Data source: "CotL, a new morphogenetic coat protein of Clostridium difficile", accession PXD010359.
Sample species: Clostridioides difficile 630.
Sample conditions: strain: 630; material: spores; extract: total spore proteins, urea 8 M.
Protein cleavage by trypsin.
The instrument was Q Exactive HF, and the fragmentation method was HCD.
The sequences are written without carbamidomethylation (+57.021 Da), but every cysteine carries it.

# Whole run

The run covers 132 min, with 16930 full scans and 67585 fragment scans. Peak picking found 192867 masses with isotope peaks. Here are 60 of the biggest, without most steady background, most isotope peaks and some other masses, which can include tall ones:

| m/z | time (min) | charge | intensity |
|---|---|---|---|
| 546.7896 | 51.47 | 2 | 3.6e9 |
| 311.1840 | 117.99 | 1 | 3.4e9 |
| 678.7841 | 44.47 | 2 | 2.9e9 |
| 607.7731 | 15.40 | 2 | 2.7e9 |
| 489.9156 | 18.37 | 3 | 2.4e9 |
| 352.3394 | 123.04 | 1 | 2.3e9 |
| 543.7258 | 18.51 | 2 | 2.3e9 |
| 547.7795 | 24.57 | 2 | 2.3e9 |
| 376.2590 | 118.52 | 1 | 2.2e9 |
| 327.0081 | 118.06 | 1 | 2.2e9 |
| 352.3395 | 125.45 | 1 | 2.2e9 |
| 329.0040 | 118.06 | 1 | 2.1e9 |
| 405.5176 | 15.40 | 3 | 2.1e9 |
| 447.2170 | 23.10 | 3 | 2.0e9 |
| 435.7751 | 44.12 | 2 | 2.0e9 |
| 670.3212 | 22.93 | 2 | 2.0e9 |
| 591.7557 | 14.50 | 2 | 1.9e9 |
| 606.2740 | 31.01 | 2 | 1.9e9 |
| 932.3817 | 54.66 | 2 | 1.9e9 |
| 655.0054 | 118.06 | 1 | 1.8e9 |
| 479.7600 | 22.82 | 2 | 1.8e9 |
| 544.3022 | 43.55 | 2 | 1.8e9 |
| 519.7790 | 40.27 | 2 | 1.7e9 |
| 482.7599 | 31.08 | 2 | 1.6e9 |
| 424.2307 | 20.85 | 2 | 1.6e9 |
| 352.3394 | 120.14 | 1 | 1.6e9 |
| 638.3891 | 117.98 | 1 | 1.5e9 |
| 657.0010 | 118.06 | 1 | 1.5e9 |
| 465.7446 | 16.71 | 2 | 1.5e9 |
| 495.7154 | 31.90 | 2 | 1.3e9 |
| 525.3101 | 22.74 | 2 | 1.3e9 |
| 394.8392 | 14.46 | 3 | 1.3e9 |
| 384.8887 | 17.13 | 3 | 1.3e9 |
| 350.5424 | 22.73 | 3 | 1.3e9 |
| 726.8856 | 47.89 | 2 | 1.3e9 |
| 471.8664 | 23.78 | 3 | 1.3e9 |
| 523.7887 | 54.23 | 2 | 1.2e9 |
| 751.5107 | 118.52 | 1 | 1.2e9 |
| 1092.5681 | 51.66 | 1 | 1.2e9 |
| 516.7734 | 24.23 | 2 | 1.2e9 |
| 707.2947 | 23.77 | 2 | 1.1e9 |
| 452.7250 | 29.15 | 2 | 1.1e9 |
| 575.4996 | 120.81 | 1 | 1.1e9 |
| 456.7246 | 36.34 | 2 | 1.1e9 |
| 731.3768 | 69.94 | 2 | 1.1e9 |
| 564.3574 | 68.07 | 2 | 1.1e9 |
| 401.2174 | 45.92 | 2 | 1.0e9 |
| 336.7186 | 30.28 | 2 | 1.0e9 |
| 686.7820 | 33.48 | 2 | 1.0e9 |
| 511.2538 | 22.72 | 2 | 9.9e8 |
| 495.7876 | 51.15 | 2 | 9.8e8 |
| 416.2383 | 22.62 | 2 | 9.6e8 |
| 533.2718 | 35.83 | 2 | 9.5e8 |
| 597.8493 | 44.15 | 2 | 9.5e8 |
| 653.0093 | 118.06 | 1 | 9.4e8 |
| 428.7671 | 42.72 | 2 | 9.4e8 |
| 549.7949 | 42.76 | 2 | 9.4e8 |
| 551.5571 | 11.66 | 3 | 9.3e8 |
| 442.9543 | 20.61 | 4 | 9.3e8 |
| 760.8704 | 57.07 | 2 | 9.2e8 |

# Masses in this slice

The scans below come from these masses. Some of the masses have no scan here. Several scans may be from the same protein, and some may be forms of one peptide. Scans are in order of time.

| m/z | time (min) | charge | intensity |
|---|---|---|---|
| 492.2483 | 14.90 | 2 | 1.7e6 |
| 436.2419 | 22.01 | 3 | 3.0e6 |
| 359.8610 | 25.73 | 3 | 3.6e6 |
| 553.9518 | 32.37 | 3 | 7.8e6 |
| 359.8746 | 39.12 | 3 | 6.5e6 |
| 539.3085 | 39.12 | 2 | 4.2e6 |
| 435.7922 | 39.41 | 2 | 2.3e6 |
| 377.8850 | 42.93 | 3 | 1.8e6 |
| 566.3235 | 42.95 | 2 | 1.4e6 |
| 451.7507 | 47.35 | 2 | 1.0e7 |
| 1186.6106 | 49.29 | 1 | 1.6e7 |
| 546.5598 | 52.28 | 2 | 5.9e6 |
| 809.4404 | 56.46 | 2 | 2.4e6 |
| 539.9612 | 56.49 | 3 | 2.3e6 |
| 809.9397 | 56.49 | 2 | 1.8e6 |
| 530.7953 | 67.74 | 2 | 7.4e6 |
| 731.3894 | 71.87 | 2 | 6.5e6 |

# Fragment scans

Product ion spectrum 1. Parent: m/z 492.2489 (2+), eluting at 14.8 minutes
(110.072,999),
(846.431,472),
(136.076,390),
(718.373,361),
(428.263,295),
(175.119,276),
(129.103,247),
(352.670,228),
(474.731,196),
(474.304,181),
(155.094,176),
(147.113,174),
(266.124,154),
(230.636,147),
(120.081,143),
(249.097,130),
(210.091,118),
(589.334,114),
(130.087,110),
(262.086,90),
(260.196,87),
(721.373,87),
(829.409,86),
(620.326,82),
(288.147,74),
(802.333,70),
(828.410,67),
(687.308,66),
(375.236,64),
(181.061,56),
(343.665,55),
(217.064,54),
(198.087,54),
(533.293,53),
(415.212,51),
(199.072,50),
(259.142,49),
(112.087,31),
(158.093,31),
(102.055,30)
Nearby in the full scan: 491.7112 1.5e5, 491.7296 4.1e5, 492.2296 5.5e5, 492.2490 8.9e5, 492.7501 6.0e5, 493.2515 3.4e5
Fragment ions: immonium E at 102.055, immonium H at 110.072, immonium R-NH3 at 112.087, y1-NH3 at 158.093, y1 at 175.119, b2-NH3 at 249.097, y2-NH3 at 259.142, b2 at 266.124, y3 at 375.236, y7-NH3²⁺ at 415.212, y4 at 474.304, y5 at 589.334, y6 at 718.373, y7-NH3 at 829.409, y7 at 846.431
Likeliest peptide: HQEDVVTR
Probability: 0.99

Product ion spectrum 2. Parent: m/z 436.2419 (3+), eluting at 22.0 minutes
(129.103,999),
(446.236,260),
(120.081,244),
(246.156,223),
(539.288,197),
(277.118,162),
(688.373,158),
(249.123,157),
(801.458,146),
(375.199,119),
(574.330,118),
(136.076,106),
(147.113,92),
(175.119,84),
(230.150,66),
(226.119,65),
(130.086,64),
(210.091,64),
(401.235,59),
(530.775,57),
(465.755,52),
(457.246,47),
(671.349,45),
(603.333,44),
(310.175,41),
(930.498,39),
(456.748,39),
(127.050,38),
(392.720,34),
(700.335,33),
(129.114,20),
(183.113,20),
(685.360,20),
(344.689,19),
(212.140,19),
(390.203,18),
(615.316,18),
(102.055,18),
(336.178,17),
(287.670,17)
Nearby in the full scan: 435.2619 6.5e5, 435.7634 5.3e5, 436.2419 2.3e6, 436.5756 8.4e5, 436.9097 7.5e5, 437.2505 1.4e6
Fragment ions: immonium E at 102.055, immonium F at 120.081, immonium R at 129.114, y1 at 175.119, b2-H2O at 212.140, b2 at 230.150, y2 at 246.156, internal FE-CO at 249.123, internal FE at 277.118, y5²⁺ at 287.670, b5²⁺ at 310.175, y6-NH3²⁺ at 336.178, y6²⁺ at 344.689, y3 at 375.199, internal FEL at 390.203, y7-NH3²⁺ at 392.720, y7²⁺ at 401.235, y4 at 446.236, y8-H2O²⁺ at 456.748, y8-NH3²⁺ at 457.246, y8²⁺ at 465.755, y9-NH3²⁺ at 530.775, y9²⁺ at 539.288, y5 at 574.330, y10²⁺ at 603.333, y6-NH3 at 671.349, y6 at 688.373, y7 at 801.458, y8 at 930.498
Likeliest peptide: TKFELNKAEAR
Probability: 0.99

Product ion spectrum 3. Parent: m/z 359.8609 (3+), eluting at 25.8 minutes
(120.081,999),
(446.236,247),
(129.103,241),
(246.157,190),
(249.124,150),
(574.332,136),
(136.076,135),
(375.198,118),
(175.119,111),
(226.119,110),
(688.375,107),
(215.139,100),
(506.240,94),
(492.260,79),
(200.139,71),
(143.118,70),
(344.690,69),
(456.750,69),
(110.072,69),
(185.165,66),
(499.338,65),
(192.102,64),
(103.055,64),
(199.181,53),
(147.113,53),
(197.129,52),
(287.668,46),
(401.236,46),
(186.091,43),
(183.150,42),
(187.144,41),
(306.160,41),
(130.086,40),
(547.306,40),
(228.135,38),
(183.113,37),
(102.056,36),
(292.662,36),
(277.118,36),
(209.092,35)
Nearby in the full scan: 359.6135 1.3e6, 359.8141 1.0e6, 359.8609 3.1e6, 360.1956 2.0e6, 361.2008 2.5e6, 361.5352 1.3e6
Compared with scan 2, the neutral mass is about 229.14 Da lighter. The peaks in common include scan 2's y2, y3, y4, y5, y5²⁺, y6, y6²⁺ and y7²⁺.
Fragment ions: immonium E at 102.056, immonium F at 120.081, y1 at 175.119, internal KA at 200.139, internal LN at 228.135, y2 at 246.157, a2 at 249.124, b2 at 277.118, y5²⁺ at 287.668, y6²⁺ at 344.690, y3 at 375.198, y7²⁺ at 401.236, y4 at 446.236, y8-H2O²⁺ at 456.750, y5 at 574.332, y6 at 688.375
Likeliest peptide: FELNKAEAR
Probability: 0.99

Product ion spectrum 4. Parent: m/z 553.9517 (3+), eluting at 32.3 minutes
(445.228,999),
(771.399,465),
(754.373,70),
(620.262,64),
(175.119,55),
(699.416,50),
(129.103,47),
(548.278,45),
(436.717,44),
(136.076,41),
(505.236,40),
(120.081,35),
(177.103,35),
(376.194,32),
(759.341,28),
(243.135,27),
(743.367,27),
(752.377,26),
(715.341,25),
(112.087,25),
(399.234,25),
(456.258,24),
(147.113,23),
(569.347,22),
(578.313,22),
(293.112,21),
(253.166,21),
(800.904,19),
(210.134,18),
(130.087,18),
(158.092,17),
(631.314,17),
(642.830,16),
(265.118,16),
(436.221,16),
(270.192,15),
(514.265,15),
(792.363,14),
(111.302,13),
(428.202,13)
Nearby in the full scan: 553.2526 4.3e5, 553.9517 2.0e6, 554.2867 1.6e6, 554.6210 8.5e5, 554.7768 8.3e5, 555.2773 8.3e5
Fragment ions: immonium R-NH3 at 112.087, y1-NH3 at 158.092, y1 at 175.119, internal IE at 243.135, b2-NH3 at 253.166, b2 at 270.192, y3 at 376.194, b3 at 399.234, y7-H2O²⁺ at 436.221, y7-NH3²⁺ at 436.717, y7²⁺ at 445.228, b4 at 456.258, y4 at 505.236, internal LRDE at 514.265, parent-NH3³⁺ at 548.278, b5 at 569.347, b10²⁺ at 578.313, y5 at 620.262, y11²⁺ at 631.314, b11²⁺ at 642.830, b13²⁺ at 743.367, y13²⁺ at 752.377, b7-NH3 at 754.373, y6-NH3 at 759.341, b7 at 771.399
Likeliest peptide: RIEGISDLRDESNR
Probability: 0.99

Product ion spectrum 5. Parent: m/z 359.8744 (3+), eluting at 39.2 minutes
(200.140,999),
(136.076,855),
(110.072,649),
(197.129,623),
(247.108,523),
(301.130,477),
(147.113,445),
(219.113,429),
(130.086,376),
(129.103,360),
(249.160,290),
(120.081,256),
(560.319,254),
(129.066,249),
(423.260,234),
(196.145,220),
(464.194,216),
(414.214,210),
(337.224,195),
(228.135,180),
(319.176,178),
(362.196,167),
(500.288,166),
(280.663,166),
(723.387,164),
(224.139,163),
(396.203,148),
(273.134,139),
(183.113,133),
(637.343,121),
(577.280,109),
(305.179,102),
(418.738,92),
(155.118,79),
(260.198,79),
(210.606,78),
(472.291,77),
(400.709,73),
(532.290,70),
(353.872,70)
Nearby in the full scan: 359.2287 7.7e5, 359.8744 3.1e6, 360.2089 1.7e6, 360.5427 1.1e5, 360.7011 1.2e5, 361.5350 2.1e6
Fragment ions: immonium H at 110.072, y1-H2O at 129.103, y1-NH3 at 130.086, immonium Y at 136.076, y1 at 147.113, b2-H2O at 224.139, y2 at 260.198, internal YH-CO at 273.134, y4²⁺ at 280.663, internal YH at 301.130, b5-H2O²⁺ at 319.176, b3-H2O at 337.224, parent-H2O³⁺ at 353.872, y5²⁺ at 362.196, b6-H2O²⁺ at 400.709, internal LYH at 414.214, y6²⁺ at 418.738, y3 at 423.260, internal YHY at 464.194, b4-H2O at 500.288, y4 at 560.319, internal LYHY at 577.280, b5-H2O at 637.343, y5 at 723.387
Likeliest peptide: QILYHYIK
Probability: 0.99

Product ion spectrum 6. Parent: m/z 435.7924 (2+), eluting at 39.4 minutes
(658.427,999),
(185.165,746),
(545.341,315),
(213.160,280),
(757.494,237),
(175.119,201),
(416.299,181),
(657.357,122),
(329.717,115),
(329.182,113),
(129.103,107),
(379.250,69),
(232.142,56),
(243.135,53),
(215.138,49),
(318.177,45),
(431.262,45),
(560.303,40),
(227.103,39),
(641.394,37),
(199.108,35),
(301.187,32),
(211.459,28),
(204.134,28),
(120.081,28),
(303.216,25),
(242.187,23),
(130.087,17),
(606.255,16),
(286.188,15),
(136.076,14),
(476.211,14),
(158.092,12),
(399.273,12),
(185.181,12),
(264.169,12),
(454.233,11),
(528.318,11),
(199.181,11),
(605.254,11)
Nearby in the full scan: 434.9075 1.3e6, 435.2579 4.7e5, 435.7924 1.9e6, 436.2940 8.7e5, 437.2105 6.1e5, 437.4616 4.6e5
Fragment ions: y1-NH3 at 158.092, y1 at 175.119, a2 at 185.165, b2 at 213.160, internal IE-CO at 215.138, internal LK at 242.187, internal IE at 243.135, y4-H2O²⁺ at 264.169, y2-NH3 at 286.188, y2 at 303.216, y5²⁺ at 329.717, y6²⁺ at 379.250, y3-NH3 at 399.273, y3 at 416.299, y4-NH3 at 528.318, y4 at 545.341, y5-NH3 at 641.394, y5 at 658.427, y6 at 757.494
Likeliest peptide: IVIELKR
Probability: 0.99

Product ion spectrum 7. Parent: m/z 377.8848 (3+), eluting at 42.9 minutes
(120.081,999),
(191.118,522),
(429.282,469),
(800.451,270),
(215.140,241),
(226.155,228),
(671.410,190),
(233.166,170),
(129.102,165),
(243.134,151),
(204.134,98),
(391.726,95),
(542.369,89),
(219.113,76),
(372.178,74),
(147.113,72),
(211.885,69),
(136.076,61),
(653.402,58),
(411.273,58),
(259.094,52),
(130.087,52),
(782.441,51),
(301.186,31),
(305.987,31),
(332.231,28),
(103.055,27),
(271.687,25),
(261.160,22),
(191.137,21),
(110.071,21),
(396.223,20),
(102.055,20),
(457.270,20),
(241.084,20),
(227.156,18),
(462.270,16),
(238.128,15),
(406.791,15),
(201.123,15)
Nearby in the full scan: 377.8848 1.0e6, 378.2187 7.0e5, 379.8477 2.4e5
Fragment ions: immonium E at 102.055, immonium F at 120.081, y1-H2O at 129.102, y1-NH3 at 130.087, y1 at 147.113, a2 at 191.118, y2 at 204.134, internal IE-CO at 215.140, b2 at 219.113, internal PK at 226.155, internal PK isotope at 227.156, internal FI-CO at 233.166, internal EE-H2O at 241.084, internal IE at 243.134, internal EE at 259.094, internal FI at 261.160, y5²⁺ at 271.687, y3 at 332.231, internal IEE at 372.178, y7-H2O²⁺ at 391.726, y4-H2O at 411.273, y4 at 429.282, y8²⁺ at 457.270, y5 at 542.369, y6-H2O at 653.402, y6 at 671.410, y7-H2O at 782.441, y7 at 800.451
Likeliest peptide: AFIEELPKGK
Probability: 0.99

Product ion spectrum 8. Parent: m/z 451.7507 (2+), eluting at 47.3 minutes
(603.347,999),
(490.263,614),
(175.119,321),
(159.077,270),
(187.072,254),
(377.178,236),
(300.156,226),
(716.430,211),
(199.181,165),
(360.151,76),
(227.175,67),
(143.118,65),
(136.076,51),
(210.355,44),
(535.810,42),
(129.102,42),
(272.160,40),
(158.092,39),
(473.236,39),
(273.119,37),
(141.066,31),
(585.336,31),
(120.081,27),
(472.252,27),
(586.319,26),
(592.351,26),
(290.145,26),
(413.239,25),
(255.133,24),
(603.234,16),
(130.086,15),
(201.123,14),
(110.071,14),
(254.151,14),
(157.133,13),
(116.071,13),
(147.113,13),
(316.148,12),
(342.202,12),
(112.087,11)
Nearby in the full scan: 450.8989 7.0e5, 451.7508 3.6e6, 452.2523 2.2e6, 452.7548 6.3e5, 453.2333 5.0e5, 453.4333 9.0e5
Fragment ions: immonium R-NH3 at 112.087, y1-NH3 at 158.092, internal EG-CO at 159.077, y1 at 175.119, internal EG at 187.072, internal IS at 201.123, a3 at 272.160, b3 at 300.156, b4 at 413.239, y4-H2O at 472.252, y4-NH3 at 473.236, y4 at 490.263, y5-H2O at 585.336, y5-NH3 at 586.319, y5 at 603.347
Likeliest peptide: IEGISDLR
Probability: 0.65
Close rivals: something else (confidence 0.35)

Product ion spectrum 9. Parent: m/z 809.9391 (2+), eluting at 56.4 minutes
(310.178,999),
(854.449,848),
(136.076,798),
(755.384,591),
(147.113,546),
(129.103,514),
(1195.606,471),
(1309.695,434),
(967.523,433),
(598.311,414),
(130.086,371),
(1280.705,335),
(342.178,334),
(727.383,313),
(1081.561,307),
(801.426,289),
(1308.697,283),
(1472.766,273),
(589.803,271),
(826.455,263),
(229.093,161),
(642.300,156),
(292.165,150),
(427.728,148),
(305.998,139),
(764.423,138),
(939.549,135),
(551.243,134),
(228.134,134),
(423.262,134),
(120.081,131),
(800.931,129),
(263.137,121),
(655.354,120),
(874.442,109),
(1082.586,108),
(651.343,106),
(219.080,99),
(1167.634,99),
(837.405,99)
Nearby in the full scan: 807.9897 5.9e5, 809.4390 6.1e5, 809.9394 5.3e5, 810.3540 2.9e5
Fragment ions: y1-H2O at 129.103, y1-NH3 at 130.086, immonium Y at 136.076, y1 at 147.113, internal NI at 228.134, internal NN at 229.093, y2-H2O at 292.165, y2 at 310.178, internal LNN at 342.178, y3 at 423.262, b8²⁺ at 427.728, b11-NH3²⁺ at 589.803, b11²⁺ at 598.311, b6 at 642.300, y5 at 651.343, b13-H2O²⁺ at 727.383, b7 at 755.384, y6 at 764.423, parent-NH3²⁺ at 800.931, parent-NH3²⁺ isotope at 801.426, a8 at 826.455, b8-NH3 at 837.405, b8 at 854.449, b9 at 967.523, b10 at 1081.561, b11 at 1195.606, a12 at 1280.705, b12 at 1308.697, b12 isotope at 1309.695
Likeliest peptide: RDANANIVLNNLYK with an M+1 precursor
Probability: 0.99

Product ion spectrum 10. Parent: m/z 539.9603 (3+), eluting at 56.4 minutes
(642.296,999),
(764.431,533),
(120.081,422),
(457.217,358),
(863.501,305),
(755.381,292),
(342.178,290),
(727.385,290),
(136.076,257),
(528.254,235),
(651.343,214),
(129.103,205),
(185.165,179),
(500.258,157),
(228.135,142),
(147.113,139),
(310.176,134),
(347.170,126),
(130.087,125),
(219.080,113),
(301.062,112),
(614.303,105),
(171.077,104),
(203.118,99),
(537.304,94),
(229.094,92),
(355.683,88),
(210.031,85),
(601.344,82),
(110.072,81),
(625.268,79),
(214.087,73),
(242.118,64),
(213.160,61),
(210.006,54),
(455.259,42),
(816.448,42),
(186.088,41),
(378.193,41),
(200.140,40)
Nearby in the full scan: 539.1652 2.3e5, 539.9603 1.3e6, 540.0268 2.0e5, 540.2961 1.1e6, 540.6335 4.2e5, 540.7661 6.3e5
Fragment ions: y1-H2O at 129.103, y1-NH3 at 130.087, immonium Y at 136.076, y1 at 147.113, internal IV-CO at 185.165, internal AN at 186.088, internal NI-CO at 200.140, internal IV at 213.160, internal NI at 228.135, internal NN at 229.094, y2 at 310.176, internal LNN at 342.178, b7²⁺ at 378.193, internal LNNL at 455.259, b4 at 457.217, a5 at 500.258, b5 at 528.254, y4 at 537.304, a6 at 614.303, b6-NH3 at 625.268, b6 at 642.296, y5 at 651.343, b13-H2O²⁺ at 727.385, b7 at 755.381, y6 at 764.431, y7 at 863.501
Likeliest peptide: RDANANIVLNNLYK
Probability: 0.99

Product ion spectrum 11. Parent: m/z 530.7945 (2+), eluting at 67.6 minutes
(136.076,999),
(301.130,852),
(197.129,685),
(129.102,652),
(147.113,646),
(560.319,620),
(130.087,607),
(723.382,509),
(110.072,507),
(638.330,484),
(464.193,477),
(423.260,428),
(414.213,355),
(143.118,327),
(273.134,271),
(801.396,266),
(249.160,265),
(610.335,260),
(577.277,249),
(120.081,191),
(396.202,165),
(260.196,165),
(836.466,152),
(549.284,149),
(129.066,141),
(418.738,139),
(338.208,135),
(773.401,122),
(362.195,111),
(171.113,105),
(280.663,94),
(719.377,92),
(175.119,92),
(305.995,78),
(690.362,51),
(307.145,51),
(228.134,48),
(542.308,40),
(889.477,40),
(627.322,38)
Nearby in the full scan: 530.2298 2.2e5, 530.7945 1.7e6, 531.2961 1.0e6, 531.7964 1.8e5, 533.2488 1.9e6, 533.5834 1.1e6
Relative to scan 5, this peptide measures about 17.03 Da lighter. Shared peaks include that scan's y1, y2, y3, y4, y4²⁺, y5, y5²⁺ and y6²⁺.
Fragment ions: immonium H at 110.072, y1-H2O at 129.102, y1-NH3 at 130.087, immonium Y at 136.076, y1 at 147.113, a2 at 197.129, y2 at 260.196, internal YH-CO at 273.134, y4²⁺ at 280.663, internal YH at 301.130, b3 at 338.208, y5²⁺ at 362.195, internal LYH at 414.213, y6²⁺ at 418.738, y3 at 423.260, internal YHY at 464.193, y4-H2O at 542.308, y4 at 560.319, internal LYHY at 577.277, a5 at 610.335, b5 at 638.330, y5 at 723.382, a6 at 773.401, b6 at 801.396, y6 at 836.466
Likeliest peptide: (-17.03)-QILYHYIK
Probability: 0.99

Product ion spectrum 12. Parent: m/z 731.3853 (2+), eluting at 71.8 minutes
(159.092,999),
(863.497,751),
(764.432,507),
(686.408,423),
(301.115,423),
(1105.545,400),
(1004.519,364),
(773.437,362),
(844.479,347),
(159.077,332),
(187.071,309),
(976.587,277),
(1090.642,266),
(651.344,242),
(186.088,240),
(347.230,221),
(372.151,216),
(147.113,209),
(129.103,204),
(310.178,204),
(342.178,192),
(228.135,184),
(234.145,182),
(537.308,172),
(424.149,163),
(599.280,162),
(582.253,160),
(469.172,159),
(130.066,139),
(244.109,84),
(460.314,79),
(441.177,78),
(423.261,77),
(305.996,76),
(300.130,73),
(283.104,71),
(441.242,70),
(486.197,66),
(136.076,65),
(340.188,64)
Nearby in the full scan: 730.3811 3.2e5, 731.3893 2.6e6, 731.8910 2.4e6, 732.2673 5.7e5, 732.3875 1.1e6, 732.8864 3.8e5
Relative to scan 10, this peptide measures about 156.10 Da lighter. The peaks in common include that scan's y1, y2, y4, y5, y6 and y7. Shifted by that mass: scan 10's b4 to 301.115 (b3 here), b5 to 372.151 (b4 here), b6 to 486.197 (b5 here), b7 to 599.280 (b6 here).
Fragment ions: y1-H2O at 129.103, immonium Y at 136.076, y1 at 147.113, a2 at 159.077, internal AN at 186.088, b2 at 187.071, internal NI at 228.135, b3-H2O at 283.104, internal NAN at 300.130, b3 at 301.115, y2 at 310.178, internal LNN at 342.178, b4 at 372.151, y3 at 423.261, b5-NH3 at 469.172, b5 at 486.197, y4 at 537.308, b6-NH3 at 582.253, b6 at 599.280, y5 at 651.344, y6 at 764.432, y7 at 863.497, y8 at 976.587, y9 at 1090.642
Likeliest peptide: DANANIVLNNLYK
Probability: 0.99

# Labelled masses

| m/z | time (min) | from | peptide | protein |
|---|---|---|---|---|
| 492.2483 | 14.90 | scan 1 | HQEDVVTR | gyrA |
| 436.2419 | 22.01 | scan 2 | TKFELNKAEAR | gyrA |
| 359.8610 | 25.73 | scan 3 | FELNKAEAR | gyrA |
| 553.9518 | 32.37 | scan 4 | RIEGISDLRDESNR | gyrA |
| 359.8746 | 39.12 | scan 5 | QILYHYIK | gyrA |
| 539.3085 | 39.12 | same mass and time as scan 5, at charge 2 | QILYHYIK | gyrA |
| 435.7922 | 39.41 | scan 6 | IVIELKR | gyrA |
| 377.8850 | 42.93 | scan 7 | AFIEELPKGK | gyrA |
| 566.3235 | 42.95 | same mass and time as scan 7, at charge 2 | AFIEELPKGK | gyrA |
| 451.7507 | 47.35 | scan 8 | IEGISDLR (uncertain) | gyrA, if the peptide is right |
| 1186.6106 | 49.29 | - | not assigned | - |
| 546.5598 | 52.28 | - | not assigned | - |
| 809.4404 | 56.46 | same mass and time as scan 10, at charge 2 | RDANANIVLNNLYK | gyrA |
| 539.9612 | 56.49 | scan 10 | RDANANIVLNNLYK | gyrA |
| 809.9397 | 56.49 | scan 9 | RDANANIVLNNLYK with an M+1 precursor | gyrA |
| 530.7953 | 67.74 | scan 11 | (-17.03)-QILYHYIK | gyrA |
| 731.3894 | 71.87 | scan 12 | DANANIVLNNLYK | gyrA |

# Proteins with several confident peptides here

- Scans 1, 2, 3, 4, 5, 6, 7, 9, 10, 11 and 12: 9 peptides of DNA gyrase subunit A (gyrA, Q18C90). These scans cover residues 245-254, 283-296, 301-320, 347-362 and 364-374 of its 808 residues. Scan 8 may belong here too.